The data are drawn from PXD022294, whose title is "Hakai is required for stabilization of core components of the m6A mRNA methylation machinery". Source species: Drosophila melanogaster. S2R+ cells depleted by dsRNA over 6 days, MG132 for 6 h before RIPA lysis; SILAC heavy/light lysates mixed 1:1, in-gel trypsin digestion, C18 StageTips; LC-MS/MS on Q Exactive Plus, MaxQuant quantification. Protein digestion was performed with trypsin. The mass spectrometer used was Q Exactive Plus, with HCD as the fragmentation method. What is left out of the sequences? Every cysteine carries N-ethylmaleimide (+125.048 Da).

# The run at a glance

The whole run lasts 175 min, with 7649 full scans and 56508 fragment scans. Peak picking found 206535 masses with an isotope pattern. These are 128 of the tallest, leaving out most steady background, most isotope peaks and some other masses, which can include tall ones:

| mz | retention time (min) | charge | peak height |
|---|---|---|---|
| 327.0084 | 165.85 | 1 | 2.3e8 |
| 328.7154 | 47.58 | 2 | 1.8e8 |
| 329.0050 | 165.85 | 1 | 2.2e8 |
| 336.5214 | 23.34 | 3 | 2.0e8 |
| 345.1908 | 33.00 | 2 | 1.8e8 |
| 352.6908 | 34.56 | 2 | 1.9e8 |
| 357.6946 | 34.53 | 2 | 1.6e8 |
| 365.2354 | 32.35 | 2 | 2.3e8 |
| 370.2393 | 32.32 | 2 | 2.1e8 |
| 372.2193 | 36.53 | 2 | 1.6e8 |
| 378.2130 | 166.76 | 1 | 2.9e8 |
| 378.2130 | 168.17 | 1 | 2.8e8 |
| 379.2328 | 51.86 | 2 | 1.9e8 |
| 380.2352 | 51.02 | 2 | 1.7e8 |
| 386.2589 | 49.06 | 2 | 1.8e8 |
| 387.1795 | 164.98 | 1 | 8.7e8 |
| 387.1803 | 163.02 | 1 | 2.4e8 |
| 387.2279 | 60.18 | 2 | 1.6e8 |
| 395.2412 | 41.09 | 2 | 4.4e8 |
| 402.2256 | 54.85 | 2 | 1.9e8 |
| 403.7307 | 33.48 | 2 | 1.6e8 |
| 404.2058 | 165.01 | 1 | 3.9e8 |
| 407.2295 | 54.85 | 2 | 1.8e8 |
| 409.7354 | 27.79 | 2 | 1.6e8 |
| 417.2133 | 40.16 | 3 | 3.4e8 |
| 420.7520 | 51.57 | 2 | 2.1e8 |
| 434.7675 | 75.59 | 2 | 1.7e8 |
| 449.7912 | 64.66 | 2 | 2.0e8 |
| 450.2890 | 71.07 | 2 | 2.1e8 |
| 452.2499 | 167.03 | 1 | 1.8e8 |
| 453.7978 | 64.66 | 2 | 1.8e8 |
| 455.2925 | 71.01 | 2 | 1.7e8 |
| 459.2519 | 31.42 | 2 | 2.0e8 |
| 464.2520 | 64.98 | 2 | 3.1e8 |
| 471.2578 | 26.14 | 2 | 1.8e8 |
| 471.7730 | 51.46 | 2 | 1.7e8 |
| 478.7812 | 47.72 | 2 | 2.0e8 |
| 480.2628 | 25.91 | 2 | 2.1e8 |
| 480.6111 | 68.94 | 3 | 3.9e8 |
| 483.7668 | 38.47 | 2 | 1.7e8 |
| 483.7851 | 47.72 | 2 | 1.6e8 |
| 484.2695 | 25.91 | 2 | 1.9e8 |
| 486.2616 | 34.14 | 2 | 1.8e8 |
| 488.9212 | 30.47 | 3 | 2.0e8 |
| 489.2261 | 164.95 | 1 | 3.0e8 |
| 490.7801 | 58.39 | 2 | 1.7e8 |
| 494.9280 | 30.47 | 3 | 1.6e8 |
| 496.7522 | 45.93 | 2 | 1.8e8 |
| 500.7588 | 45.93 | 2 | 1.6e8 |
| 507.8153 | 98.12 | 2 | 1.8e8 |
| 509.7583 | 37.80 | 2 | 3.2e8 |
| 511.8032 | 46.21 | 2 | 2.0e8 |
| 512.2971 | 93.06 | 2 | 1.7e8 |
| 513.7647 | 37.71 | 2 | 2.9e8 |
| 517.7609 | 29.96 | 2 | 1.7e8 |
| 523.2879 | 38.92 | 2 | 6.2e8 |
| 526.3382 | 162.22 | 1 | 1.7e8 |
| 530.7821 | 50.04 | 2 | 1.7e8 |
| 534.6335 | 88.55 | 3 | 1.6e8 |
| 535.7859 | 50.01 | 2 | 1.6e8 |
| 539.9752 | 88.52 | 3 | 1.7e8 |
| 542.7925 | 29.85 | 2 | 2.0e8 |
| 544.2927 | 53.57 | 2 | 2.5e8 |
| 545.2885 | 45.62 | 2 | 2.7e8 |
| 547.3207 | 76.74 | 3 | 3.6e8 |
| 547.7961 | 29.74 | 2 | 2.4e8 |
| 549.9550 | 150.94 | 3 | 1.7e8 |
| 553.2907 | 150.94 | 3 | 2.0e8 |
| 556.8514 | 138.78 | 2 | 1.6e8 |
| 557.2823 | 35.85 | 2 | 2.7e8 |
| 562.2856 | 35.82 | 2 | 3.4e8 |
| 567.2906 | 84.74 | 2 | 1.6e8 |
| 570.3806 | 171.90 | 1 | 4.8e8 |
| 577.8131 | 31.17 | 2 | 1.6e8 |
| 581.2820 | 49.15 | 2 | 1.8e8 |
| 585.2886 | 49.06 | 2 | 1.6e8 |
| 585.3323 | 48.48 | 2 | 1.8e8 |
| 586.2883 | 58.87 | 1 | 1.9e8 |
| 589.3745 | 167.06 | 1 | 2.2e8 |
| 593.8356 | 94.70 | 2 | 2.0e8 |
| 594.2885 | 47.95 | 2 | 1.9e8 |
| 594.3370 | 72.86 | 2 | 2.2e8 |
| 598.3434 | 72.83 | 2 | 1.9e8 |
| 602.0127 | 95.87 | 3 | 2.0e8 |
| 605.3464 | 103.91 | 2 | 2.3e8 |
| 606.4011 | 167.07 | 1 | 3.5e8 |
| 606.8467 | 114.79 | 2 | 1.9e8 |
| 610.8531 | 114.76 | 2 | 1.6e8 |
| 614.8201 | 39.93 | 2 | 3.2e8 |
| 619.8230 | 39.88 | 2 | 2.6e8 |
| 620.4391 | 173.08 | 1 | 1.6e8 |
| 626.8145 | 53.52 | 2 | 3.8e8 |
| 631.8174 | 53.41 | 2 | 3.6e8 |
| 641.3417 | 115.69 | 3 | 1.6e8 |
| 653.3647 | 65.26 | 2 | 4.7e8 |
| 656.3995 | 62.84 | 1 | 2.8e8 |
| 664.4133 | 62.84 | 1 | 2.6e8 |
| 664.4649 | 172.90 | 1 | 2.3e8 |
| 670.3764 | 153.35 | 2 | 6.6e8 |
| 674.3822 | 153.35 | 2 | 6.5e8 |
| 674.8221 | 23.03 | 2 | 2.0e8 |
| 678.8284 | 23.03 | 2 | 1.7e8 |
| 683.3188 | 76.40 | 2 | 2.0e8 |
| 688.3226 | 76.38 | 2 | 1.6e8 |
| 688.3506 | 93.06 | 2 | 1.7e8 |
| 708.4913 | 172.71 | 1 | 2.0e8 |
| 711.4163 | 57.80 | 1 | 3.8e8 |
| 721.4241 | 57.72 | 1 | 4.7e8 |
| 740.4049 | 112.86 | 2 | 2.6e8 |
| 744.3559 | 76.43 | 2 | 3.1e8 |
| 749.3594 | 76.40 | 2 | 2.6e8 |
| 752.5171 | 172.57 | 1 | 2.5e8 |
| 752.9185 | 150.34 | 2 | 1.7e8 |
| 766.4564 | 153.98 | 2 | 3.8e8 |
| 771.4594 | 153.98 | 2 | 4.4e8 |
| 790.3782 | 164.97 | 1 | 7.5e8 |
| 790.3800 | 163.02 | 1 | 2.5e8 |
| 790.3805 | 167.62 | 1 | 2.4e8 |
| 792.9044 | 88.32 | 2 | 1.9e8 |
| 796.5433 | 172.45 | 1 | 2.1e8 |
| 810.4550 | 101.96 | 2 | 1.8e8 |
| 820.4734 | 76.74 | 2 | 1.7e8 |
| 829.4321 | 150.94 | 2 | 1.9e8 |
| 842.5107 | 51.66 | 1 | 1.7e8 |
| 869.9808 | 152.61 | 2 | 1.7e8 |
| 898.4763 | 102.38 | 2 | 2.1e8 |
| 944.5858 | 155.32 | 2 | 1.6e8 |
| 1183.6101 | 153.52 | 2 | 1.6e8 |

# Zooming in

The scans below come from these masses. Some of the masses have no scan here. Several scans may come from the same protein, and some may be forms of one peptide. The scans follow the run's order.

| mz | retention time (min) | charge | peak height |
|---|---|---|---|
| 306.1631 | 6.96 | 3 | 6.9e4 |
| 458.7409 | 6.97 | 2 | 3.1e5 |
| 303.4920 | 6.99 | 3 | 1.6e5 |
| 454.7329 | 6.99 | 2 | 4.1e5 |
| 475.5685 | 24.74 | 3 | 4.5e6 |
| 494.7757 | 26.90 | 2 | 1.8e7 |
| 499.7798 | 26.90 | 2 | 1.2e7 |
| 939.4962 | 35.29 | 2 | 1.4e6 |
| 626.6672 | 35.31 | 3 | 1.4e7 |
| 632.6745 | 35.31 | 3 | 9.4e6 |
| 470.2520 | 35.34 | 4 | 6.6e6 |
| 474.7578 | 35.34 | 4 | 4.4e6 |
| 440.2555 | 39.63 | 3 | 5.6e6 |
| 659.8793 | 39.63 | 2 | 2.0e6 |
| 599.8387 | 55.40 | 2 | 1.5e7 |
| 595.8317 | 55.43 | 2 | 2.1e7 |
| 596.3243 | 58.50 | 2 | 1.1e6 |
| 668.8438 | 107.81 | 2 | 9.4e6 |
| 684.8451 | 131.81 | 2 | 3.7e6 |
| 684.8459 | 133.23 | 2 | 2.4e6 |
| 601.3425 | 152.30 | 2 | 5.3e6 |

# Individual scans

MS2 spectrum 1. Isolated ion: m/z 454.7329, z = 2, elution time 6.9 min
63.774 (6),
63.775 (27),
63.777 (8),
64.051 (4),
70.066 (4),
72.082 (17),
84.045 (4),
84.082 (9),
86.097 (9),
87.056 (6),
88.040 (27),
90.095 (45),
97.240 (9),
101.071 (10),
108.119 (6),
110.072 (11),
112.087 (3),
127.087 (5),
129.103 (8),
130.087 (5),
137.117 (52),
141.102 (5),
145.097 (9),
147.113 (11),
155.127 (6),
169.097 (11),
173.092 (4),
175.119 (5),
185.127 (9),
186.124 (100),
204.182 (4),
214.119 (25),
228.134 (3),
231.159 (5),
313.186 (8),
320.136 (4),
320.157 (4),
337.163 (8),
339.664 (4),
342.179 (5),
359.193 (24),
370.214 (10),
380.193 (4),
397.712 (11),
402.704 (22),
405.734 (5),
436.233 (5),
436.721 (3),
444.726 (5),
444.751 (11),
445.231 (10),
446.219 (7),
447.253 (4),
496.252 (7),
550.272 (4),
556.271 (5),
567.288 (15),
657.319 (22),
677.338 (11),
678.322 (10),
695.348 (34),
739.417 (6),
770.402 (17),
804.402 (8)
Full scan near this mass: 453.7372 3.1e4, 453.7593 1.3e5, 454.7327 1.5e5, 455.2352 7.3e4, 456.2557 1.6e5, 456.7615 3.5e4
Candidate: NVQAHPDK
Confidence: high, 99%
From: long-chain-fatty-acid--CoA ligase (Fatp1, E1JHE4)
Peaks accounted for:
63.774 (6) none,
63.775 (27) none,
63.777 (8) none,
64.051 (4) none,
70.066 (4) imm P,
72.082 (17) imm V,
84.045 (4) imm Q-NH3,
84.082 (9) imm K-NH3,
86.097 (9) none,
87.056 (6) a1,
88.040 (27) imm D,
90.095 (45) none,
97.240 (9) none,
101.071 (10) imm Q,
108.119 (6) none,
110.072 (11) imm H,
112.087 (3) none,
127.087 (5) none,
129.103 (8) y1-H2O,
130.087 (5) y1-NH3,
137.117 (52) none,
141.102 (5) none,
145.097 (9) none,
147.113 (11) y1,
155.127 (6) none,
169.097 (11) none,
173.092 (4) none,
175.119 (5) none,
185.127 (9) none,
186.124 (100) a2,
204.182 (4) none,
214.119 (25) b2,
228.134 (3) int VQ,
231.159 (5) none,
313.186 (8) none,
320.136 (4) none,
320.157 (4) none,
337.163 (8) int QAH,
339.664 (4) y6-NH3 2+,
342.179 (5) b3,
359.193 (24) y3,
370.214 (10) none,
380.193 (4) none,
397.712 (11) y7 2+,
402.704 (22) none,
405.734 (5) none,
436.233 (5) int VQAH,
436.721 (3) none,
444.726 (5) none,
444.751 (11) none,
445.231 (10) none,
446.219 (7) precursor-NH3 2+,
447.253 (4) none,
496.252 (7) y4,
550.272 (4) b5,
556.271 (5) none,
567.288 (15) y5,
657.319 (22) none,
677.338 (11) y6-H2O,
678.322 (10) y6-NH3,
695.348 (34) y6,
739.417 (6) none,
770.402 (17) none,
804.402 (8) none

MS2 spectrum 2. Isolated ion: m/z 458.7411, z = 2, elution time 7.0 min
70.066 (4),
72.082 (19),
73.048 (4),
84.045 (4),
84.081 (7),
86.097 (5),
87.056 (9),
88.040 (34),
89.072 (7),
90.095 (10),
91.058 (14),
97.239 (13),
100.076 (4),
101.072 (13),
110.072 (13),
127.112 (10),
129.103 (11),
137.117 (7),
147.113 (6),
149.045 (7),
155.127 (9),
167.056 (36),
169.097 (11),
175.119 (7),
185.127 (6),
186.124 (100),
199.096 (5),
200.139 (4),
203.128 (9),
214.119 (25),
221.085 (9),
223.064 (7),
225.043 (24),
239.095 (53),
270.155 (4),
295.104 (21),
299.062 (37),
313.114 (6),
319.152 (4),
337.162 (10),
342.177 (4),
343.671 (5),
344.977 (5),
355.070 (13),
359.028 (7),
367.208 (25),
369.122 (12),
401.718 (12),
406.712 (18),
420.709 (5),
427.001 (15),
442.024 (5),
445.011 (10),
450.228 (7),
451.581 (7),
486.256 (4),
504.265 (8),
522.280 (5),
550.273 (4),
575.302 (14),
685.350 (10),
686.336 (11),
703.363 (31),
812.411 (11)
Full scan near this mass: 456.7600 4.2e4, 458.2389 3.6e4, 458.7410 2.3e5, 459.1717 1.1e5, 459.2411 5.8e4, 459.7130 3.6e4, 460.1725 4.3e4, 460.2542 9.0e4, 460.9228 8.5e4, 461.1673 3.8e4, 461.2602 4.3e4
Against scan 1, this peptide measures about 8.02 Da heavier. Shared peaks include that scan's b2, b3 and b5. Shifted by that mass: scan 1's y1 to 155.127, y3 to 367.208, y4 to 504.265, y5 to 575.302, y6 to 703.363.
Candidate: NVQAHPDK(+8)
Confidence: high, 99%
From: long-chain-fatty-acid--CoA ligase (Fatp1, E1JHE4)
Peaks accounted for:
70.066 (4) imm P,
72.082 (19) imm V,
73.048 (4) none,
84.045 (4) imm Q-NH3,
84.081 (7) none,
86.097 (5) none,
87.056 (9) a1,
88.040 (34) imm D,
89.072 (7) none,
90.095 (10) none,
91.058 (14) none,
97.239 (13) none,
100.076 (4) none,
101.072 (13) imm Q,
110.072 (13) imm H,
127.112 (10) none,
129.103 (11) none,
137.117 (7) y1-H2O,
147.113 (6) none,
149.045 (7) none,
155.127 (9) y1,
167.056 (36) none,
169.097 (11) none,
175.119 (7) none,
185.127 (6) none,
186.124 (100) a2,
199.096 (5) none,
200.139 (4) none,
203.128 (9) none,
214.119 (25) b2,
221.085 (9) none,
223.064 (7) none,
225.043 (24) none,
239.095 (53) none,
270.155 (4) y2,
295.104 (21) none,
299.062 (37) none,
313.114 (6) none,
319.152 (4) none,
337.162 (10) int QAH,
342.177 (4) b3,
343.671 (5) y6-NH3 2+,
344.977 (5) none,
355.070 (13) none,
359.028 (7) none,
367.208 (25) y3,
369.122 (12) none,
401.718 (12) y7 2+,
406.712 (18) none,
420.709 (5) none,
427.001 (15) none,
442.024 (5) none,
445.011 (10) none,
450.228 (7) precursor-NH3 2+,
451.581 (7) none,
486.256 (4) y4-H2O,
504.265 (8) y4,
522.280 (5) a5,
550.273 (4) b5,
575.302 (14) y5,
685.350 (10) y6-H2O,
686.336 (11) y6-NH3,
703.363 (31) y6,
812.411 (11) none

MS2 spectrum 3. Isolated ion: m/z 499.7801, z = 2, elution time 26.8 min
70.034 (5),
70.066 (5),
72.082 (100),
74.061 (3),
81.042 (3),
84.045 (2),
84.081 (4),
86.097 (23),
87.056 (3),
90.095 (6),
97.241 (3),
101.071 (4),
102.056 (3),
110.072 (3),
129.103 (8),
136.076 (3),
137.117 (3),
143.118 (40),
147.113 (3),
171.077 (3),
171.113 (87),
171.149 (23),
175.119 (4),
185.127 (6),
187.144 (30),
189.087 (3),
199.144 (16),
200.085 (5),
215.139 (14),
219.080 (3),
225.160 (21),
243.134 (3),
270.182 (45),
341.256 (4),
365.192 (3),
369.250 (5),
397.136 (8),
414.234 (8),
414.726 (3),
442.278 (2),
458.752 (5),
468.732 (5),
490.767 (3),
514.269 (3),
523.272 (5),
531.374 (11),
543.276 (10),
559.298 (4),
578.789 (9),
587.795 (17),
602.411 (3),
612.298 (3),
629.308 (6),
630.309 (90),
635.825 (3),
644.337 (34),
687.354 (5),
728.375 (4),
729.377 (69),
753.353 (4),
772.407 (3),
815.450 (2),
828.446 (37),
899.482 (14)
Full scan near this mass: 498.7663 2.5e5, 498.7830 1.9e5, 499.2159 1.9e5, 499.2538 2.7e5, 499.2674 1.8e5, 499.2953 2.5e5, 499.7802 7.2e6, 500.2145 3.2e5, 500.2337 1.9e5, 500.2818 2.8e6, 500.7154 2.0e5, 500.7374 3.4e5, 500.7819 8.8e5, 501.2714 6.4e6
Candidate: VAVVSETQR(+10)
Confidence: high, 99%
From: long-chain-fatty-acid--CoA ligase (Fatp1, E1JHE4)
Peaks accounted for:
70.034 (5) none,
70.066 (5) none,
72.082 (100) imm V,
74.061 (3) imm T,
81.042 (3) none,
84.045 (2) imm E-H2O,
84.081 (4) none,
86.097 (23) none,
87.056 (3) none,
90.095 (6) none,
97.241 (3) none,
101.071 (4) imm Q,
102.056 (3) imm E,
110.072 (3) none,
129.103 (8) none,
136.076 (3) none,
137.117 (3) none,
143.118 (40) a2,
147.113 (3) none,
171.077 (3) none,
171.113 (87) b2,
171.149 (23) int VV-CO,
175.119 (4) none,
185.127 (6) y1,
187.144 (30) none,
189.087 (3) none,
199.144 (16) int VV,
200.085 (5) none,
215.139 (14) none,
219.080 (3) none,
225.160 (21) none,
243.134 (3) none,
270.182 (45) b3,
341.256 (4) a4,
365.192 (3) y6 2+,
369.250 (5) b4,
397.136 (8) none,
414.234 (8) y3,
414.726 (3) y7 2+,
442.278 (2) none,
458.752 (5) none,
468.732 (5) none,
490.767 (3) none,
514.269 (3) none,
523.272 (5) none,
531.374 (11) none,
543.276 (10) y4,
559.298 (4) none,
578.789 (9) none,
587.795 (17) none,
602.411 (3) none,
612.298 (3) y5-H2O,
629.308 (6) none,
630.309 (90) y5,
635.825 (3) none,
644.337 (34) none,
687.354 (5) none,
728.375 (4) none,
729.377 (69) y6,
753.353 (4) none,
772.407 (3) none,
815.450 (2) none,
828.446 (37) y7,
899.482 (14) y8

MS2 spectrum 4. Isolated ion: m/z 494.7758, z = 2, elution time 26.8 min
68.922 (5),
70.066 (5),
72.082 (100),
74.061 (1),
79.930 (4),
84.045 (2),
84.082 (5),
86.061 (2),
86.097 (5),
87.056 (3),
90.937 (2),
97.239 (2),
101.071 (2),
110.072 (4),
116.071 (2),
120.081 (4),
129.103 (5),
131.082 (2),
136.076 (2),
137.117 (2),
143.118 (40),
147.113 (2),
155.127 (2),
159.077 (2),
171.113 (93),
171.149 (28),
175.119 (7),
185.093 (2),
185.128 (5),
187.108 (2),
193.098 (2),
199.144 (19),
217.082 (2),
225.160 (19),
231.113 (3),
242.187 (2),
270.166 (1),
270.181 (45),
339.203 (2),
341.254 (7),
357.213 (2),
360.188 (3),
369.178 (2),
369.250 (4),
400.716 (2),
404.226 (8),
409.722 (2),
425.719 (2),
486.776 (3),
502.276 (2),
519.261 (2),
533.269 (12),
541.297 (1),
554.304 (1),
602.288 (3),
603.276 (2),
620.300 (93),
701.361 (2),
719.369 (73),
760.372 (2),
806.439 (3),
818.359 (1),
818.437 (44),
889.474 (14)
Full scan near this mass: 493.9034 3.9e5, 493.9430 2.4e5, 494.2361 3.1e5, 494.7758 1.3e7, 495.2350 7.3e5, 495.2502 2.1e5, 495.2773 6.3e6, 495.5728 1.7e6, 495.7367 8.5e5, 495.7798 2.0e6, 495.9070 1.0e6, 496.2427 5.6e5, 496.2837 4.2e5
Against scan 3, the neutral mass is about 10.01 Da lighter. The peaks in common include scan 3's b2, b3 and b4. Moved by the same mass: that scan's y1 to 175.119, y3 to 404.226, y4 to 533.269, y5 to 620.300, y6 to 719.369.
Candidate: VAVVSETQR
Confidence: high, 99%
From: long-chain-fatty-acid--CoA ligase (Fatp1, E1JHE4)
Peaks accounted for:
68.922 (5) none,
70.066 (5) none,
72.082 (100) imm V,
74.061 (1) imm T,
79.930 (4) none,
84.045 (2) imm E-H2O,
84.082 (5) none,
86.061 (2) none,
86.097 (5) none,
87.056 (3) none,
90.937 (2) none,
97.239 (2) none,
101.071 (2) imm Q,
110.072 (4) none,
116.071 (2) none,
120.081 (4) none,
129.103 (5) none,
131.082 (2) none,
136.076 (2) none,
137.117 (2) none,
143.118 (40) a2,
147.113 (2) none,
155.127 (2) none,
159.077 (2) none,
171.113 (93) b2,
171.149 (28) int VV-CO,
175.119 (7) y1,
185.093 (2) none,
185.128 (5) none,
187.108 (2) int VS,
193.098 (2) none,
199.144 (19) int VV,
217.082 (2) int SE,
225.160 (19) none,
231.113 (3) none,
242.187 (2) a3,
270.166 (1) none,
270.181 (45) b3,
339.203 (2) none,
341.254 (7) a4,
357.213 (2) int AVVS,
360.188 (3) y6 2+,
369.178 (2) none,
369.250 (4) b4,
400.716 (2) y7-H2O 2+,
404.226 (8) y3,
409.722 (2) y7 2+,
425.719 (2) none,
486.776 (3) none,
502.276 (2) none,
519.261 (2) none,
533.269 (12) y4,
541.297 (1) none,
554.304 (1) none,
602.288 (3) y5-H2O,
603.276 (2) y5-NH3,
620.300 (93) y5,
701.361 (2) y6-H2O,
719.369 (73) y6,
760.372 (2) none,
806.439 (3) none,
818.359 (1) none,
818.437 (44) y7,
889.474 (14) y8

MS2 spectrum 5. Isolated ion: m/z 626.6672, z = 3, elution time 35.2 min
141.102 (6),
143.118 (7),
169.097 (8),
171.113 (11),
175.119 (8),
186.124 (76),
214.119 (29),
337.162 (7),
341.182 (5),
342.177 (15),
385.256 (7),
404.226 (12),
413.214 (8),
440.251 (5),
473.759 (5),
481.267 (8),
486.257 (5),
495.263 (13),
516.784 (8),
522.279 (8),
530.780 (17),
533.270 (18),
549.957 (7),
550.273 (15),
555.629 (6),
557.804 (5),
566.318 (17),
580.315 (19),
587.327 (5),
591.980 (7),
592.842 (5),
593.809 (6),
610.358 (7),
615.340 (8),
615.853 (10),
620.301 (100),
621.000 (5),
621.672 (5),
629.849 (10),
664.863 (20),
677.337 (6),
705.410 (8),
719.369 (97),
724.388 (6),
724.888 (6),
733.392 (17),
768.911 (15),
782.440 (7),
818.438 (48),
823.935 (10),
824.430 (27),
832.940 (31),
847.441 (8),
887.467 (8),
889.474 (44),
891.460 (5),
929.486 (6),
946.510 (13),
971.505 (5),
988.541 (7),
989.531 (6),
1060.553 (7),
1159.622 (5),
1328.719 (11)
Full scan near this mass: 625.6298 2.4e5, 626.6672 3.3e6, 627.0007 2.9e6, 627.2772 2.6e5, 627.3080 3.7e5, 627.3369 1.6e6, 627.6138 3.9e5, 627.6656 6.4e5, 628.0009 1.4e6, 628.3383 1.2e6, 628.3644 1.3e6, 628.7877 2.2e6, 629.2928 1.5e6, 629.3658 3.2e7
Relative to scan 4, this peptide measures about 889.44 Da heavier. The peaks in common include that scan's y1, y3, y4, y5, y6, y7 and y8. Shifted by that mass: scan 4's b2 to 1060.553 (b10 here), b3 to 1159.622 (b11 here).
Candidate: NVQAHPDKVAVVSETQR
Confidence: high, 99%
From: long-chain-fatty-acid--CoA ligase (Fatp1, E1JHE4)
Peaks accounted for:
141.102 (6) none,
143.118 (7) int VA-CO,
169.097 (8) none,
171.113 (11) int VA,
175.119 (8) y1,
186.124 (76) a2,
214.119 (29) b2,
337.162 (7) int QAH,
341.182 (5) int PDK,
342.177 (15) b3,
385.256 (7) none,
404.226 (12) y3,
413.214 (8) b4,
440.251 (5) int PDKV,
473.759 (5) none,
481.267 (8) none,
486.257 (5) b9-H2O 2+,
495.263 (13) b9 2+,
516.784 (8) none,
522.279 (8) a5,
530.780 (17) b10 2+,
533.270 (18) y4,
549.957 (7) none,
550.273 (15) b5,
555.629 (6) y15 3+,
557.804 (5) none,
566.318 (17) none,
580.315 (19) b11 2+,
587.327 (5) none,
591.980 (7) none,
592.842 (5) none,
593.809 (6) none,
610.358 (7) int PDKVAV,
615.340 (8) none,
615.853 (10) none,
620.301 (100) y5,
621.000 (5) none,
621.672 (5) none,
629.849 (10) b12 2+,
664.863 (20) y12 2+,
677.337 (6) none,
705.410 (8) none,
719.369 (97) y6,
724.388 (6) y13-H2O 2+,
724.888 (6) y13-H2O 2+ iso1,
733.392 (17) y13 2+,
768.911 (15) y14 2+,
782.440 (7) none,
818.438 (48) y7,
823.935 (10) y15-H2O 2+,
824.430 (27) y15-NH3 2+,
832.940 (31) y15 2+,
847.441 (8) none,
887.467 (8) none,
889.474 (44) y8,
891.460 (5) none,
929.486 (6) none,
946.510 (13) none,
971.505 (5) b9-H2O,
988.541 (7) y9,
989.531 (6) none,
1060.553 (7) b10,
1159.622 (5) b11,
1328.719 (11) y12

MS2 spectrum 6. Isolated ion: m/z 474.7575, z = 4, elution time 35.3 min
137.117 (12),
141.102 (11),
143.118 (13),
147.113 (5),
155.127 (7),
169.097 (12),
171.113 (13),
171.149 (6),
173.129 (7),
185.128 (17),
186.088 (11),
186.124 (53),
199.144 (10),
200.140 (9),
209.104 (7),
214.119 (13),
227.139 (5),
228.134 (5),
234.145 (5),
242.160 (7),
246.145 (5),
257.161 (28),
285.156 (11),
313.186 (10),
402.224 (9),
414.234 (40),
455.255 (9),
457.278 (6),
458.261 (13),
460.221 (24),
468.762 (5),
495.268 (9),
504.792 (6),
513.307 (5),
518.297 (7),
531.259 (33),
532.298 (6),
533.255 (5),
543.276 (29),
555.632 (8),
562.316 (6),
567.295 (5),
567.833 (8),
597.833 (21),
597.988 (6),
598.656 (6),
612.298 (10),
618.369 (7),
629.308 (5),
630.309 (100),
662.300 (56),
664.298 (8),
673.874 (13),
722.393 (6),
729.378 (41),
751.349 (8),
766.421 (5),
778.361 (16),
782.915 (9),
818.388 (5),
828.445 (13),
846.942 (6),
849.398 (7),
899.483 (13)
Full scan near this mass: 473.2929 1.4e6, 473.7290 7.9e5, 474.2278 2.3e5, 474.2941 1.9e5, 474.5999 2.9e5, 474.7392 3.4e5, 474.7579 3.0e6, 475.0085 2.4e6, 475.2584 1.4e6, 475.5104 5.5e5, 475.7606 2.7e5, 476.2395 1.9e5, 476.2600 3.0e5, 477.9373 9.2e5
Compared with scan 3, the neutral mass is about 897.46 Da heavier. Recurring here: scan 3's y1, y3, y4, y5, y6, y7 and y8.
Candidate: NVQAHPDK(+8)VAVVSETQR(+10)
Confidence: high, 99%
From: long-chain-fatty-acid--CoA ligase (Fatp1, E1JHE4)
Peaks accounted for:
137.117 (12) none,
141.102 (11) none,
143.118 (13) int VA-CO,
147.113 (5) none,
155.127 (7) none,
169.097 (12) none,
171.113 (13) int VA,
171.149 (6) int VV-CO,
173.129 (7) none,
185.128 (17) y1,
186.088 (11) none,
186.124 (53) a2,
199.144 (10) int VV,
200.140 (9) int VQ-CO,
209.104 (7) int AH,
214.119 (13) b2,
227.139 (5) none,
228.134 (5) int VQ,
234.145 (5) none,
242.160 (7) none,
246.145 (5) none,
257.161 (28) none,
285.156 (11) none,
313.186 (10) y2,
402.224 (9) none,
414.234 (40) y3,
455.255 (9) none,
457.278 (6) none,
458.261 (13) none,
460.221 (24) none,
468.762 (5) none,
495.268 (9) y13 3+,
504.792 (6) none,
513.307 (5) none,
518.297 (7) none,
531.259 (33) none,
532.298 (6) none,
533.255 (5) none,
543.276 (29) y4,
555.632 (8) none,
562.316 (6) none,
567.295 (5) none,
567.833 (8) y10 2+,
597.833 (21) none,
597.988 (6) none,
598.656 (6) none,
612.298 (10) y5-H2O,
618.369 (7) int PDK(+8)VAV,
629.308 (5) none,
630.309 (100) y5,
662.300 (56) none,
664.298 (8) none,
673.874 (13) y12 2+,
722.393 (6) none,
729.378 (41) y6,
751.349 (8) none,
766.421 (5) none,
778.361 (16) none,
782.915 (9) none,
818.388 (5) none,
828.445 (13) y7,
846.942 (6) none,
849.398 (7) none,
899.483 (13) y8

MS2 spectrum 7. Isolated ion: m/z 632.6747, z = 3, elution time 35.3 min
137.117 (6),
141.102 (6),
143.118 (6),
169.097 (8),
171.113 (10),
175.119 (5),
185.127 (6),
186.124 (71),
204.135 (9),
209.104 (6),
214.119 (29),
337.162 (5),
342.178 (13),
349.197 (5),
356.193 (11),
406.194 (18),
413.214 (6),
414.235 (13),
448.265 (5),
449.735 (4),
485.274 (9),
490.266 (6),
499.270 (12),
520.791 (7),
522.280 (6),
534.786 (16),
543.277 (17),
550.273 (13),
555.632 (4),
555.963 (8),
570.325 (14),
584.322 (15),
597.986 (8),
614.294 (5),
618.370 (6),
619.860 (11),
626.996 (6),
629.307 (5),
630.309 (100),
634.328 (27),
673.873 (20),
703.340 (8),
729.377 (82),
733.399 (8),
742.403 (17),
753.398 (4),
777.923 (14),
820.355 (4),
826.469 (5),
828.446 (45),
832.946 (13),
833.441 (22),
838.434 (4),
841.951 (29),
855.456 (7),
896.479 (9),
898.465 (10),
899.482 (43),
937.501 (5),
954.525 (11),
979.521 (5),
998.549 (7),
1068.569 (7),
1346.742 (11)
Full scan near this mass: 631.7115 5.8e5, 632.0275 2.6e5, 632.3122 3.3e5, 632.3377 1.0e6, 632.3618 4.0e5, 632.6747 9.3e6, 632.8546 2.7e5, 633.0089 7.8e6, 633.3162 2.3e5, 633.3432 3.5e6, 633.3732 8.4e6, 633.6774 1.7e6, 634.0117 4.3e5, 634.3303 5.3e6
Same neutral mass as scan 6, in a different charge state and at about the same time. Shared peaks include that scan's y1, y3, y4, y5, y6, y7, y8 and y12 2+.
Candidate: NVQAHPDK(+8)VAVVSETQR(+10)
Confidence: high, 99%
From: long-chain-fatty-acid--CoA ligase (Fatp1, E1JHE4)
Peaks accounted for:
137.117 (6) none,
141.102 (6) none,
143.118 (6) int VA-CO,
169.097 (8) none,
171.113 (10) int VA,
175.119 (5) none,
185.127 (6) y1,
186.124 (71) a2,
204.135 (9) none,
209.104 (6) int AH,
214.119 (29) b2,
337.162 (5) int QAH,
342.178 (13) b3,
349.197 (5) int PDK(+8),
356.193 (11) none,
406.194 (18) none,
413.214 (6) b4,
414.235 (13) y3,
448.265 (5) int PDK(+8)V,
449.735 (4) b8 2+,
485.274 (9) none,
490.266 (6) b9-H2O 2+,
499.270 (12) b9 2+,
520.791 (7) none,
522.280 (6) a5,
534.786 (16) b10 2+,
543.277 (17) y4,
550.273 (13) b5,
555.632 (4) none,
555.963 (8) none,
570.325 (14) none,
584.322 (15) b11 2+,
597.986 (8) none,
614.294 (5) none,
618.370 (6) int PDK(+8)VAV,
619.860 (11) none,
626.996 (6) precursor-NH3 3+,
629.307 (5) none,
630.309 (100) y5,
634.328 (27) none,
673.873 (20) y12 2+,
703.340 (8) none,
729.377 (82) y6,
733.399 (8) y13-H2O 2+,
742.403 (17) y13 2+,
753.398 (4) none,
777.923 (14) y14 2+,
820.355 (4) none,
826.469 (5) none,
828.446 (45) y7,
832.946 (13) y15-H2O 2+,
833.441 (22) y15-NH3 2+,
838.434 (4) none,
841.951 (29) y15 2+,
855.456 (7) none,
896.479 (9) none,
898.465 (10) b8,
899.482 (43) y8,
937.501 (5) none,
954.525 (11) none,
979.521 (5) b9-H2O,
998.549 (7) y9,
1068.569 (7) b10,
1346.742 (11) y12

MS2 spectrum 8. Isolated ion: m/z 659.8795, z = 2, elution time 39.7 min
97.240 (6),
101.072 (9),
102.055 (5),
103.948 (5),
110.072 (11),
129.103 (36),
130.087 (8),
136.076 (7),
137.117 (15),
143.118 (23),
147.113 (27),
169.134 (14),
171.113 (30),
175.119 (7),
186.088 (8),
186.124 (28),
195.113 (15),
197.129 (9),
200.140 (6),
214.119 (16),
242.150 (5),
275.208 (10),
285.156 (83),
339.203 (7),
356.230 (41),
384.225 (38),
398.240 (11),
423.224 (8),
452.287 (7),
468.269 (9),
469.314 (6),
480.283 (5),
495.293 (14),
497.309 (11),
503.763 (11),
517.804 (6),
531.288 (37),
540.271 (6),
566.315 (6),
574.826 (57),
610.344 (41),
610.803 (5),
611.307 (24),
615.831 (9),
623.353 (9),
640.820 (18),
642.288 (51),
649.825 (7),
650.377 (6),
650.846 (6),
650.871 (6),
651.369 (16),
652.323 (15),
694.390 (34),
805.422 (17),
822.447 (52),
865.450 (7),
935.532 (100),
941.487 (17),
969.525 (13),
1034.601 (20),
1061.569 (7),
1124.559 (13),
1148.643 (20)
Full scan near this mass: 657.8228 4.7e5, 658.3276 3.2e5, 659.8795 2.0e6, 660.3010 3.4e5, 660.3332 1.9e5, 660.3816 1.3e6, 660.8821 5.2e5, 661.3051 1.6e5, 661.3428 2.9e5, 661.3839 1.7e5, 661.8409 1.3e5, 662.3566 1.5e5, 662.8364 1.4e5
Candidate: VANVLQAQGYKK
Confidence: high, 99%
From: long-chain-fatty-acid--CoA ligase (Fatp1, E1JHE4)
Peaks accounted for:
97.240 (6) none,
101.072 (9) imm Q,
102.055 (5) none,
103.948 (5) none,
110.072 (11) none,
129.103 (36) y1-H2O,
130.087 (8) y1-NH3,
136.076 (7) imm Y,
137.117 (15) none,
143.118 (23) a2,
147.113 (27) y1,
169.134 (14) none,
171.113 (30) b2,
175.119 (7) none,
186.088 (8) int AN,
186.124 (28) int NV-CO,
195.113 (15) none,
197.129 (9) none,
200.140 (6) none,
214.119 (16) int NV,
242.150 (5) int LQ,
275.208 (10) y2,
285.156 (83) b3,
339.203 (7) none,
356.230 (41) a4,
384.225 (38) b4,
398.240 (11) int ANVL,
423.224 (8) none,
452.287 (7) none,
468.269 (9) y8 2+,
469.314 (6) a5,
480.283 (5) b5-NH3,
495.293 (14) y4,
497.309 (11) b5,
503.763 (11) none,
517.804 (6) y9 2+,
531.288 (37) none,
540.271 (6) none,
566.315 (6) y10-NH3 2+,
574.826 (57) y10 2+,
610.344 (41) y11 2+,
610.803 (5) none,
611.307 (24) none,
615.831 (9) none,
623.353 (9) y5,
640.820 (18) none,
642.288 (51) none,
649.825 (7) none,
650.377 (6) none,
650.846 (6) none,
650.871 (6) precursor-H2O 2+,
651.369 (16) precursor-NH3 2+,
652.323 (15) none,
694.390 (34) y6,
805.422 (17) y7-NH3,
822.447 (52) y7,
865.450 (7) none,
935.532 (100) y8,
941.487 (17) none,
969.525 (13) none,
1034.601 (20) y9,
1061.569 (7) none,
1124.559 (13) none,
1148.643 (20) y10

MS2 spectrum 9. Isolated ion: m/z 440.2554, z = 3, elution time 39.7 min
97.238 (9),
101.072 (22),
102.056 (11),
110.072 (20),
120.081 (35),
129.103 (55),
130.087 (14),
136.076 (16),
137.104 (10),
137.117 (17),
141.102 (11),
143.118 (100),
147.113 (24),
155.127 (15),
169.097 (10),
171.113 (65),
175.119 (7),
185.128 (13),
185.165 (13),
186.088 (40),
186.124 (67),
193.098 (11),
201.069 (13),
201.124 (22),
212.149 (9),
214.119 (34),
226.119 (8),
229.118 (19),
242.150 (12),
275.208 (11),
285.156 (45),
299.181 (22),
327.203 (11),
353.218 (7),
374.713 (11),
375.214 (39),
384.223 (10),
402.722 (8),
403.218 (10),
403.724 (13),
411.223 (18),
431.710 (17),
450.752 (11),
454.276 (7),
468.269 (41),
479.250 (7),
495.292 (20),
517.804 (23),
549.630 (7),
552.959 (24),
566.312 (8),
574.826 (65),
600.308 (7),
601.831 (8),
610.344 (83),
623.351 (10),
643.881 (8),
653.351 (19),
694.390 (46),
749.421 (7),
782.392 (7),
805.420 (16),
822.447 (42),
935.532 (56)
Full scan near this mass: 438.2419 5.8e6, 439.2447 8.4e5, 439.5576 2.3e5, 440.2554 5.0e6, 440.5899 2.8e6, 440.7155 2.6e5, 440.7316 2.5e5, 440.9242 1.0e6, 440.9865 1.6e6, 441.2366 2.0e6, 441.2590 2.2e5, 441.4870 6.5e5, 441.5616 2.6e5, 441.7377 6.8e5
Same neutral mass as scan 8, at another charge and at about the same time. Recurring here: scan 8's y5, y6, y7, y8, y8 2+, y9 2+, y10 2+ and y11 2+.
Candidate: VANVLQAQGYKK
Confidence: high, 99%
From: long-chain-fatty-acid--CoA ligase (Fatp1, E1JHE4)
Peaks accounted for:
97.238 (9) none,
101.072 (22) imm Q,
102.056 (11) none,
110.072 (20) none,
120.081 (35) none,
129.103 (55) y1-H2O,
130.087 (14) y1-NH3,
136.076 (16) imm Y,
137.104 (10) none,
137.117 (17) none,
141.102 (11) none,
143.118 (100) a2,
147.113 (24) y1,
155.127 (15) none,
169.097 (10) none,
171.113 (65) b2,
175.119 (7) none,
185.128 (13) none,
185.165 (13) none,
186.088 (40) int AN,
186.124 (67) int NV-CO,
193.098 (11) none,
201.069 (13) none,
201.124 (22) none,
212.149 (9) none,
214.119 (34) int NV,
226.119 (8) none,
229.118 (19) none,
242.150 (12) int LQ,
275.208 (11) y2,
285.156 (45) b3,
299.181 (22) none,
327.203 (11) int NVL,
353.218 (7) none,
374.713 (11) none,
375.214 (39) none,
384.223 (10) b4,
402.722 (8) none,
403.218 (10) y7-NH3 2+,
403.724 (13) none,
411.223 (18) none,
431.710 (17) none,
450.752 (11) none,
454.276 (7) none,
468.269 (41) y8 2+,
479.250 (7) none,
495.292 (20) y4,
517.804 (23) y9 2+,
549.630 (7) none,
552.959 (24) none,
566.312 (8) y10-NH3 2+,
574.826 (65) y10 2+,
600.308 (7) none,
601.831 (8) y11-NH3 2+,
610.344 (83) y11 2+,
623.351 (10) y5,
643.881 (8) none,
653.351 (19) none,
694.390 (46) y6,
749.421 (7) none,
782.392 (7) none,
805.420 (16) y7-NH3,
822.447 (42) y7,
935.532 (56) y8

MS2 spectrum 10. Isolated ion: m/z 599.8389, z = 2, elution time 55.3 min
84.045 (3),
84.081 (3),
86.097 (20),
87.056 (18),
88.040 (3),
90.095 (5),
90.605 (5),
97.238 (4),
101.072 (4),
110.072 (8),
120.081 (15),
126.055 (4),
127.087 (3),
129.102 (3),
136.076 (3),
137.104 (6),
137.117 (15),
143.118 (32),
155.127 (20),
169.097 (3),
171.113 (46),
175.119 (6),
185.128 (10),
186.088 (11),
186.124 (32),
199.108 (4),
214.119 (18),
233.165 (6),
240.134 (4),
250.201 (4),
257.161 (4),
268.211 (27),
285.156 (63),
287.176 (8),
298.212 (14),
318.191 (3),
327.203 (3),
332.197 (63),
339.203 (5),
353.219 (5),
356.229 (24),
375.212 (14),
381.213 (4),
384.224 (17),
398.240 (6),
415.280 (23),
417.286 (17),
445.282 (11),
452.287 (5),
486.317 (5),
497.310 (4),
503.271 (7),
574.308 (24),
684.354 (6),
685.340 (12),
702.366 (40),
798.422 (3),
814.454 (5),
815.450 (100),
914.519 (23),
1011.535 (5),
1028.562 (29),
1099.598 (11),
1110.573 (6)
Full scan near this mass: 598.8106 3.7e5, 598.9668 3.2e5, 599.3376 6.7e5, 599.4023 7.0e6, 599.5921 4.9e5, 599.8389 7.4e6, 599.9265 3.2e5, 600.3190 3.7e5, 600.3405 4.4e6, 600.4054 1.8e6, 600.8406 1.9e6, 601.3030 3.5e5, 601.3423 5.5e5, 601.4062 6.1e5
Against scan 9, the neutral mass is about 120.08 Da lighter. Shared peaks include that scan's b2, b3 and b4. Moved by the same mass: scan 9's y2 to 155.127 (y1 here), y4 to 375.212 (y3 here), y5 to 503.271 (y4 here), y6 to 574.308 (y5 here), y7 to 702.366 (y6 here).
Candidate: VANVLQAQGYK(+8)
Confidence: high, 99%
From: long-chain-fatty-acid--CoA ligase (Fatp1, E1JHE4)
Peaks accounted for:
84.045 (3) imm Q-NH3,
84.081 (3) none,
86.097 (20) imm L/I,
87.056 (18) imm N,
88.040 (3) none,
90.095 (5) none,
90.605 (5) none,
97.238 (4) none,
101.072 (4) imm Q,
110.072 (8) none,
120.081 (15) none,
126.055 (4) none,
127.087 (3) none,
129.102 (3) none,
136.076 (3) imm Y,
137.104 (6) none,
137.117 (15) y1-H2O,
143.118 (32) a2,
155.127 (20) y1,
169.097 (3) none,
171.113 (46) b2,
175.119 (6) none,
185.128 (10) none,
186.088 (11) int AN,
186.124 (32) int NV-CO,
199.108 (4) none,
214.119 (18) int NV,
233.165 (6) none,
240.134 (4) none,
250.201 (4) none,
257.161 (4) a3,
268.211 (27) none,
285.156 (63) b3,
287.176 (8) none,
298.212 (14) none,
318.191 (3) y2,
327.203 (3) int NVL,
332.197 (63) none,
339.203 (5) none,
353.219 (5) none,
356.229 (24) a4,
375.212 (14) y3,
381.213 (4) none,
384.224 (17) b4,
398.240 (6) int ANVL,
415.280 (23) none,
417.286 (17) none,
445.282 (11) none,
452.287 (5) none,
486.317 (5) none,
497.310 (4) b5,
503.271 (7) y4,
574.308 (24) y5,
684.354 (6) none,
685.340 (12) y6-NH3,
702.366 (40) y6,
798.422 (3) y7-NH3,
814.454 (5) none,
815.450 (100) y7,
914.519 (23) y8,
1011.535 (5) y9-NH3,
1028.562 (29) y9,
1099.598 (11) y10,
1110.573 (6) none

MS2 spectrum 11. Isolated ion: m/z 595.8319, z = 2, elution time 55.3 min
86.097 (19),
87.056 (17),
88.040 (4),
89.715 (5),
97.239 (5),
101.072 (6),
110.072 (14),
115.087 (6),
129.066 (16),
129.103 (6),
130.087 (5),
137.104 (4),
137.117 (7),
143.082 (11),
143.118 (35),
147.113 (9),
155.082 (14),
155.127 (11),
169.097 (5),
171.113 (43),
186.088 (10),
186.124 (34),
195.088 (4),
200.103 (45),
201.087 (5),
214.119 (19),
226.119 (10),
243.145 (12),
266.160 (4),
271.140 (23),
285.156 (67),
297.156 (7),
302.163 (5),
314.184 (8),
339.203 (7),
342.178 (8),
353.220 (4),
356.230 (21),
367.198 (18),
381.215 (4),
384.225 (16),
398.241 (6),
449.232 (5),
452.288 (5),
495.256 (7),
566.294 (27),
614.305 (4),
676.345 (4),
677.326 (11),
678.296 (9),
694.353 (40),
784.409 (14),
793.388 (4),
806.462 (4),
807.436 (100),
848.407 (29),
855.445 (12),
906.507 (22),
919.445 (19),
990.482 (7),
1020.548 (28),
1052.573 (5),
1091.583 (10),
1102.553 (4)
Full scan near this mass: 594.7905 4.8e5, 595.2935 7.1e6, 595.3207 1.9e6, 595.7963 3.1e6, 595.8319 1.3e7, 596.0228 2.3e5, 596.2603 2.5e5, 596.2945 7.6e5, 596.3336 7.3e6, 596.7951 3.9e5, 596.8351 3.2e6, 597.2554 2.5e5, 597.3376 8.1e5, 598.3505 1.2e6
Against scan 10, this peptide measures about 8.01 Da lighter. Shared peaks include scan 10's b2, b3 and b4. Moved by the same mass: that scan's y1 to 147.113, y3 to 367.198, y4 to 495.256, y5 to 566.294, y6 to 694.353.
Candidate: VANVLQAQGYK
Confidence: high, 99%
From: long-chain-fatty-acid--CoA ligase (Fatp1, E1JHE4)
Peaks accounted for:
86.097 (19) imm L/I,
87.056 (17) imm N,
88.040 (4) none,
89.715 (5) none,
97.239 (5) none,
101.072 (6) imm Q,
110.072 (14) none,
115.087 (6) none,
129.066 (16) none,
129.103 (6) y1-H2O,
130.087 (5) y1-NH3,
137.104 (4) none,
137.117 (7) none,
143.082 (11) none,
143.118 (35) a2,
147.113 (9) y1,
155.082 (14) none,
155.127 (11) none,
169.097 (5) none,
171.113 (43) b2,
186.088 (10) int AN,
186.124 (34) int NV-CO,
195.088 (4) none,
200.103 (45) int QA,
201.087 (5) none,
214.119 (19) int NV,
226.119 (10) none,
243.145 (12) none,
266.160 (4) none,
271.140 (23) none,
285.156 (67) b3,
297.156 (7) none,
302.163 (5) none,
314.184 (8) none,
339.203 (7) none,
342.178 (8) none,
353.220 (4) none,
356.230 (21) a4,
367.198 (18) y3,
381.215 (4) none,
384.225 (16) b4,
398.241 (6) int ANVL,
449.232 (5) none,
452.288 (5) none,
495.256 (7) y4,
566.294 (27) y5,
614.305 (4) none,
676.345 (4) none,
677.326 (11) y6-NH3,
678.296 (9) none,
694.353 (40) y6,
784.409 (14) none,
793.388 (4) none,
806.462 (4) none,
807.436 (100) y7,
848.407 (29) none,
855.445 (12) none,
906.507 (22) y8,
919.445 (19) none,
990.482 (7) none,
1020.548 (28) y9,
1052.573 (5) none,
1091.583 (10) y10,
1102.553 (4) none

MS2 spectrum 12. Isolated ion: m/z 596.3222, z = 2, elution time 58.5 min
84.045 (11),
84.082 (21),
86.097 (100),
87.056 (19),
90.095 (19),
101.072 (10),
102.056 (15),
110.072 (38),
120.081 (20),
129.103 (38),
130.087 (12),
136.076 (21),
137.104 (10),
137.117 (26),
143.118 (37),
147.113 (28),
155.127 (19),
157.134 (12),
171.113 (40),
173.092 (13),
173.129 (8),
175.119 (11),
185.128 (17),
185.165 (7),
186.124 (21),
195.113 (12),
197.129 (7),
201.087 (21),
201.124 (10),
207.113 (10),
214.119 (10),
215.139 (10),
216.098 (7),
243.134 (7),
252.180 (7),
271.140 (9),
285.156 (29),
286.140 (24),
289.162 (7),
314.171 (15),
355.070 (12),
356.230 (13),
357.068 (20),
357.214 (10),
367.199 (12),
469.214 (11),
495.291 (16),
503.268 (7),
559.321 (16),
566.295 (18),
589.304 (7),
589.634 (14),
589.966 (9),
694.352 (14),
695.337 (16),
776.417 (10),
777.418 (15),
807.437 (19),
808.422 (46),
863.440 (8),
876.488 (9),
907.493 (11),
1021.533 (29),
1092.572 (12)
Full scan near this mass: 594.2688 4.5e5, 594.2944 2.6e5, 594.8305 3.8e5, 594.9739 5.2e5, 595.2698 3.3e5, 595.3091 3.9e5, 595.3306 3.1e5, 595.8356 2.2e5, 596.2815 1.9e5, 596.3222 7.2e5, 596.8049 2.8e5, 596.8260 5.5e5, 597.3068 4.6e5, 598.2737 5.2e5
Compared with scan 11, the neutral mass is about 0.98 Da heavier. Recurring here: scan 11's b2, b3, y1, y3 and y5. Shifted by that mass: scan 11's y6 to 695.337, y7 to 808.422, y8 to 907.493, y9 to 1021.533, y10 to 1092.572.
Candidate: VANVLQ(deam)AQGYK
Confidence: fairly high, 95%
From: long-chain-fatty-acid--CoA ligase (Fatp1, E1JHE4)
Peaks accounted for:
84.045 (11) imm Q-NH3,
84.082 (21) imm K-NH3,
86.097 (100) imm L/I,
87.056 (19) imm N,
90.095 (19) none,
101.072 (10) imm Q,
102.056 (15) none,
110.072 (38) none,
120.081 (20) none,
129.103 (38) y1-H2O,
130.087 (12) y1-NH3,
136.076 (21) imm Y,
137.104 (10) none,
137.117 (26) none,
143.118 (37) a2,
147.113 (28) y1,
155.127 (19) none,
157.134 (12) none,
171.113 (40) b2,
173.092 (13) none,
173.129 (8) none,
175.119 (11) none,
185.128 (17) none,
185.165 (7) none,
186.124 (21) none,
195.113 (12) none,
197.129 (7) none,
201.087 (21) none,
201.124 (10) none,
207.113 (10) none,
214.119 (10) none,
215.139 (10) none,
216.098 (7) none,
243.134 (7) none,
252.180 (7) none,
271.140 (9) none,
285.156 (29) b3,
286.140 (24) none,
289.162 (7) none,
314.171 (15) int LQ(deam)A,
355.070 (12) none,
356.230 (13) none,
357.068 (20) none,
357.214 (10) none,
367.199 (12) y3,
469.214 (11) none,
495.291 (16) none,
503.268 (7) none,
559.321 (16) none,
566.295 (18) y5,
589.304 (7) none,
589.634 (14) none,
589.966 (9) none,
694.352 (14) none,
695.337 (16) y6,
776.417 (10) none,
777.418 (15) none,
807.437 (19) b8-H2O,
808.422 (46) y7,
863.440 (8) none,
876.488 (9) none,
907.493 (11) y8,
1021.533 (29) y9,
1092.572 (12) y10

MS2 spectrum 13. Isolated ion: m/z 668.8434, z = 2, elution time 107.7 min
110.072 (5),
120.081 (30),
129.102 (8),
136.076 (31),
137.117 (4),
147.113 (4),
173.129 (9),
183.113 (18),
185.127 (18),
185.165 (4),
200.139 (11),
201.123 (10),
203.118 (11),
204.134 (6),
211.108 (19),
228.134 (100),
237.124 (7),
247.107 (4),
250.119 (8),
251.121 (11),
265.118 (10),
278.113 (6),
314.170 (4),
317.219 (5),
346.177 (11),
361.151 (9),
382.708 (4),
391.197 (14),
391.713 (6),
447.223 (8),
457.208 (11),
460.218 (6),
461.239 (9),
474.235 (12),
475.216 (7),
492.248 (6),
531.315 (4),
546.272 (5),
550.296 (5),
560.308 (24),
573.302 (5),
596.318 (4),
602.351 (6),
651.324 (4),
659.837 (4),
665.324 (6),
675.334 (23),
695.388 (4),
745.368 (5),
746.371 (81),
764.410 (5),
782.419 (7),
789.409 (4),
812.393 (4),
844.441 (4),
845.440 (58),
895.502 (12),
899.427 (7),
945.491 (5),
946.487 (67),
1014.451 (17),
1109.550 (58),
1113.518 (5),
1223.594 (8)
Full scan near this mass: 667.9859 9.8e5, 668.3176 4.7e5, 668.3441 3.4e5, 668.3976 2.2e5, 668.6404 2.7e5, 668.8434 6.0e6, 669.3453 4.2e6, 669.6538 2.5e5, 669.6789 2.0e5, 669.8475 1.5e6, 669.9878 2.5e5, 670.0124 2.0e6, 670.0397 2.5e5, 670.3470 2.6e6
Candidate: LNYTVADVFER(+10)
Confidence: high, 99%
From: long-chain-fatty-acid--CoA ligase (Fatp1, E1JHE4)
Peaks accounted for:
110.072 (5) none,
120.081 (30) imm F,
129.102 (8) none,
136.076 (31) imm Y,
137.117 (4) none,
147.113 (4) none,
173.129 (9) int TV-CO,
183.113 (18) int TV-H2O,
185.127 (18) y1,
185.165 (4) none,
200.139 (11) a2,
201.123 (10) int TV,
203.118 (11) none,
204.134 (6) none,
211.108 (19) b2-NH3,
228.134 (100) b2,
237.124 (7) int YT-CO,
247.107 (4) int YT-H2O,
250.119 (8) int NY-CO,
251.121 (11) none,
265.118 (10) int YT,
278.113 (6) int NY,
314.170 (4) y2,
317.219 (5) none,
346.177 (11) none,
361.151 (9) none,
382.708 (4) none,
391.197 (14) b3,
391.713 (6) none,
447.223 (8) none,
457.208 (11) none,
460.218 (6) none,
461.239 (9) y3,
474.235 (12) b4-H2O,
475.216 (7) b4-NH3,
492.248 (6) b4,
531.315 (4) none,
546.272 (5) y9-H2O 2+,
550.296 (5) none,
560.308 (24) y4,
573.302 (5) b5-H2O,
596.318 (4) none,
602.351 (6) none,
651.324 (4) none,
659.837 (4) precursor-H2O 2+,
665.324 (6) none,
675.334 (23) y5,
695.388 (4) none,
745.368 (5) none,
746.371 (81) y6,
764.410 (5) none,
782.419 (7) none,
789.409 (4) none,
812.393 (4) none,
844.441 (4) none,
845.440 (58) y7,
895.502 (12) none,
899.427 (7) none,
945.491 (5) none,
946.487 (67) y8,
1014.451 (17) none,
1109.550 (58) y9,
1113.518 (5) none,
1223.594 (8) y10

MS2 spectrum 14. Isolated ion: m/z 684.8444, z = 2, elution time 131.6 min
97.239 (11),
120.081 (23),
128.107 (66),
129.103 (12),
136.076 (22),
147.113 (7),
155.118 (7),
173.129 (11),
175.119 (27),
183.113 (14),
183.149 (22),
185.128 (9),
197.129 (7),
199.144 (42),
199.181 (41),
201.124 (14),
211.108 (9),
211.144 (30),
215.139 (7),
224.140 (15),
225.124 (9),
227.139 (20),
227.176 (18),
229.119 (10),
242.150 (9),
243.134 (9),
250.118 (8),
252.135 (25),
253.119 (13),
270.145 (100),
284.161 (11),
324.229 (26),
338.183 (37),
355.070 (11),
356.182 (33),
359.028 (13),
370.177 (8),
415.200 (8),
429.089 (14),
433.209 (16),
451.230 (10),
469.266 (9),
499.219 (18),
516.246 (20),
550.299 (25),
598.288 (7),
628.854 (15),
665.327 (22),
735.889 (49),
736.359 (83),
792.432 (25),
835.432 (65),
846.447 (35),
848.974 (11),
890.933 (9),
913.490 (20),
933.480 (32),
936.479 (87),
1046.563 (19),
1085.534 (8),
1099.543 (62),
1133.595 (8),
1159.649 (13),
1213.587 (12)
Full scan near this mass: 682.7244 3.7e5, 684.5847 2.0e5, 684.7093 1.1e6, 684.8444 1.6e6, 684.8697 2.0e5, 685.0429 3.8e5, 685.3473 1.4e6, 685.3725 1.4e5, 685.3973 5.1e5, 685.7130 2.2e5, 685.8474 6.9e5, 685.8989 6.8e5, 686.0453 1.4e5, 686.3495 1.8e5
Candidate: (ac)-LNYTVADVFER
Confidence: low, 60%
From: long-chain-fatty-acid--CoA ligase (Fatp1, E1JHE4), if the peptide is right
Peaks accounted for:
97.239 (11) none,
120.081 (23) imm F,
128.107 (66) a1,
129.103 (12) none,
136.076 (22) imm Y,
147.113 (7) none,
155.118 (7) none,
173.129 (11) int TV-CO,
175.119 (27) y1,
183.113 (14) int TV-H2O,
183.149 (22) none,
185.128 (9) none,
197.129 (7) none,
199.144 (42) none,
199.181 (41) none,
201.124 (14) int TV,
211.108 (9) none,
211.144 (30) none,
215.139 (7) none,
224.140 (15) none,
225.124 (9) none,
227.139 (20) none,
227.176 (18) none,
229.119 (10) none,
242.150 (9) a2,
243.134 (9) none,
250.118 (8) none,
252.135 (25) b2-H2O,
253.119 (13) b2-NH3,
270.145 (100) b2,
284.161 (11) none,
324.229 (26) none,
338.183 (37) none,
355.070 (11) none,
356.182 (33) none,
359.028 (13) none,
370.177 (8) none,
415.200 (8) b3-H2O,
429.089 (14) none,
433.209 (16) b3,
451.230 (10) y3,
469.266 (9) none,
499.219 (18) none,
516.246 (20) b4-H2O,
550.299 (25) y4,
598.288 (7) y10-H2O 2+,
628.854 (15) none,
665.327 (22) y5,
735.889 (49) none,
736.359 (83) y6,
792.432 (25) none,
835.432 (65) y7,
846.447 (35) none,
848.974 (11) none,
890.933 (9) none,
913.490 (20) none,
933.480 (32) none,
936.479 (87) y8,
1046.563 (19) none,
1085.534 (8) none,
1099.543 (62) y9,
1133.595 (8) none,
1159.649 (13) none,
1213.587 (12) y10

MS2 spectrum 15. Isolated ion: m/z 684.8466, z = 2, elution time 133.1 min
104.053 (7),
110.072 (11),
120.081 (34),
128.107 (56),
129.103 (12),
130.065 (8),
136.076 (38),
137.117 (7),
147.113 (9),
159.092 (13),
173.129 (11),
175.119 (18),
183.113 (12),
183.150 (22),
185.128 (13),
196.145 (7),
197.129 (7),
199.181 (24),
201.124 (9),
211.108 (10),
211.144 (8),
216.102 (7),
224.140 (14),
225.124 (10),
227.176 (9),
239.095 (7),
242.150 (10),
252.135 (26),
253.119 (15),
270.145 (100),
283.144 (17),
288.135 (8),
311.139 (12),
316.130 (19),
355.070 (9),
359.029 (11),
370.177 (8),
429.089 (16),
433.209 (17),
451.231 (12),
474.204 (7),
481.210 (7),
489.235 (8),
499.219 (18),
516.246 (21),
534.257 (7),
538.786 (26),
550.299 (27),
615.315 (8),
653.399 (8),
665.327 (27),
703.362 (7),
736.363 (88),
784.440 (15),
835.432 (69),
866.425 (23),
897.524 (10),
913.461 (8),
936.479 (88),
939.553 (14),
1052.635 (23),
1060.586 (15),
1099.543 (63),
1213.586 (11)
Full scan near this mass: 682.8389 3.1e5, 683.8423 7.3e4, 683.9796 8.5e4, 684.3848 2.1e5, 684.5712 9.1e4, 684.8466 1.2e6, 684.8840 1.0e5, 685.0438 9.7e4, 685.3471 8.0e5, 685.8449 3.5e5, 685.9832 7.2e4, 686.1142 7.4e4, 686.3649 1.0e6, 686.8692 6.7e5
Candidate: (ac)-LNYTVADVFER
Confidence: medium, 80%
From: long-chain-fatty-acid--CoA ligase (Fatp1, E1JHE4), if the peptide is right
Peaks accounted for:
104.053 (7) none,
110.072 (11) none,
120.081 (34) imm F,
128.107 (56) a1,
129.103 (12) none,
130.065 (8) none,
136.076 (38) imm Y,
137.117 (7) none,
147.113 (9) none,
159.092 (13) none,
173.129 (11) int TV-CO,
175.119 (18) y1,
183.113 (12) int TV-H2O,
183.150 (22) none,
185.128 (13) none,
196.145 (7) none,
197.129 (7) none,
199.181 (24) none,
201.124 (9) int TV,
211.108 (10) none,
211.144 (8) none,
216.102 (7) none,
224.140 (14) none,
225.124 (10) none,
227.176 (9) none,
239.095 (7) none,
242.150 (10) a2,
252.135 (26) b2-H2O,
253.119 (15) b2-NH3,
270.145 (100) b2,
283.144 (17) none,
288.135 (8) none,
311.139 (12) none,
316.130 (19) none,
355.070 (9) none,
359.029 (11) none,
370.177 (8) none,
429.089 (16) none,
433.209 (17) b3,
451.231 (12) y3,
474.204 (7) none,
481.210 (7) none,
489.235 (8) none,
499.219 (18) none,
516.246 (21) b4-H2O,
534.257 (7) b4,
538.786 (26) none,
550.299 (27) y4,
615.315 (8) b5-H2O,
653.399 (8) none,
665.327 (27) y5,
703.362 (7) none,
736.363 (88) y6,
784.440 (15) none,
835.432 (69) y7,
866.425 (23) none,
897.524 (10) none,
913.461 (8) none,
936.479 (88) y8,
939.553 (14) none,
1052.635 (23) none,
1060.586 (15) none,
1099.543 (63) y9,
1213.586 (11) y10

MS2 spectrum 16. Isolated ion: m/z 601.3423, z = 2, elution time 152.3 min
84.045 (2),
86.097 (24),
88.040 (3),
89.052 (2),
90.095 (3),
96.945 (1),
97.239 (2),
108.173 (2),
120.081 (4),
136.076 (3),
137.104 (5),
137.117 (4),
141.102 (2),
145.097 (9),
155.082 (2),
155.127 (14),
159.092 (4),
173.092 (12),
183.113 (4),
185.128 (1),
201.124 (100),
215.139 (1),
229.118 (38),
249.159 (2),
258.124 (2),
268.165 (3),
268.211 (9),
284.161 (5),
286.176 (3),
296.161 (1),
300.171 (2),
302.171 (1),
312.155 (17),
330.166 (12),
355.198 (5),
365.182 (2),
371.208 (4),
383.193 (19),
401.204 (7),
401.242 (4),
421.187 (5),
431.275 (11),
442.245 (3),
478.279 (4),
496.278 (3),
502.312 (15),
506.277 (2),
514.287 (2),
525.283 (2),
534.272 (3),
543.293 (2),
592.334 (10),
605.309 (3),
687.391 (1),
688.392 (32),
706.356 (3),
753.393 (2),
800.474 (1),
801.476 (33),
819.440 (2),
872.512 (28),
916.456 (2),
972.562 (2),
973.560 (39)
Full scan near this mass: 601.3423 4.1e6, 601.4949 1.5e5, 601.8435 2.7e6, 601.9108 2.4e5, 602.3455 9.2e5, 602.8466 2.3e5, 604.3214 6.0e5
Candidate: DLTALWAYIK(+8)
Confidence: high, 99%
From: long-chain-fatty-acid--CoA ligase (Fatp1, E1JHE4)
Peaks accounted for:
84.045 (2) none,
86.097 (24) imm L/I,
88.040 (3) a1,
89.052 (2) none,
90.095 (3) none,
96.945 (1) none,
97.239 (2) none,
108.173 (2) none,
120.081 (4) none,
136.076 (3) imm Y,
137.104 (5) none,
137.117 (4) y1-H2O,
141.102 (2) none,
145.097 (9) int TA-CO,
155.082 (2) int TA-H2O,
155.127 (14) y1,
159.092 (4) imm W,
173.092 (12) int TA,
183.113 (4) none,
185.128 (1) int AL,
201.124 (100) a2,
215.139 (1) int LT,
229.118 (38) b2,
249.159 (2) none,
258.124 (2) int WA,
268.165 (3) int LTA-H2O,
268.211 (9) y2,
284.161 (5) none,
286.176 (3) int LTA,
296.161 (1) none,
300.171 (2) int LW,
302.171 (1) a3,
312.155 (17) b3-H2O,
330.166 (12) b3,
355.198 (5) none,
365.182 (2) none,
371.208 (4) int ALW,
383.193 (19) b4-H2O,
401.204 (7) b4,
401.242 (4) y6 2+,
421.187 (5) int WAY,
431.275 (11) y3,
442.245 (3) int ALWA,
478.279 (4) y8-H2O 2+,
496.278 (3) b5-H2O,
502.312 (15) y4,
506.277 (2) none,
514.287 (2) b5,
525.283 (2) none,
534.272 (3) int LWAY,
543.293 (2) none,
592.334 (10) precursor-H2O 2+,
605.309 (3) none,
687.391 (1) none,
688.392 (32) y5,
706.356 (3) none,
753.393 (2) b7-H2O,
800.474 (1) none,
801.476 (33) y6,
819.440 (2) none,
872.512 (28) y7,
916.456 (2) b8-H2O,
972.562 (2) none,
973.560 (39) y8

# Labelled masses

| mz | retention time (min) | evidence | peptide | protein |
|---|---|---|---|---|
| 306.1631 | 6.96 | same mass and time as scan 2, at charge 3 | NVQAHPDK(+8) | Fatp1 |
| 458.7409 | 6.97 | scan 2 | NVQAHPDK(+8) | Fatp1 |
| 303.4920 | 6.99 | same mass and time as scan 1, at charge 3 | NVQAHPDK | Fatp1 |
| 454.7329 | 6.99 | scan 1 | NVQAHPDK | Fatp1 |
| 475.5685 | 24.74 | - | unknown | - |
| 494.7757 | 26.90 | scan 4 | VAVVSETQR | Fatp1 |
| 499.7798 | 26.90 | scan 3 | VAVVSETQR(+10) | Fatp1 |
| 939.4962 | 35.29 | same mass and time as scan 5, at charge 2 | NVQAHPDKVAVVSETQR | Fatp1 |
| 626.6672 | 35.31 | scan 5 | NVQAHPDKVAVVSETQR | Fatp1 |
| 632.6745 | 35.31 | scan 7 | NVQAHPDK(+8)VAVVSETQR(+10) | Fatp1 |
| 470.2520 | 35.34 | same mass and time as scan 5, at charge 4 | NVQAHPDKVAVVSETQR | Fatp1 |
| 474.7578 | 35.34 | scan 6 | NVQAHPDK(+8)VAVVSETQR(+10) | Fatp1 |
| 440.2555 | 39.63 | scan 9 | VANVLQAQGYKK | Fatp1 |
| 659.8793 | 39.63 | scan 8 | VANVLQAQGYKK | Fatp1 |
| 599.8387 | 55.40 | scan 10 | VANVLQAQGYK(+8) | Fatp1 |
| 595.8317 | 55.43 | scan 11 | VANVLQAQGYK | Fatp1 |
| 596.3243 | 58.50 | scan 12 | VANVLQ(deam)AQGYK | Fatp1 |
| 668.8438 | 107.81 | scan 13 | LNYTVADVFER(+10) | Fatp1 |
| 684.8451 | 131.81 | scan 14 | (ac)-LNYTVADVFER (uncertain) | Fatp1, if the peptide is right |
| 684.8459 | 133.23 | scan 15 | (ac)-LNYTVADVFER (uncertain) | Fatp1, if the peptide is right |
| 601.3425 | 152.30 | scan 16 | DLTALWAYIK(+8) | Fatp1 |

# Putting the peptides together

- Scans 1, 2, 3, 4, 5, 6, 7, 8, 9, 10, 11, 12, 13 and 16: 7 peptides of long-chain-fatty-acid--CoA ligase (Fatp1, E1JHE4). These scans cover residues 154-163, 174-201 and 214-225 of its 746 residues. Scans 14 and 15 may belong here too.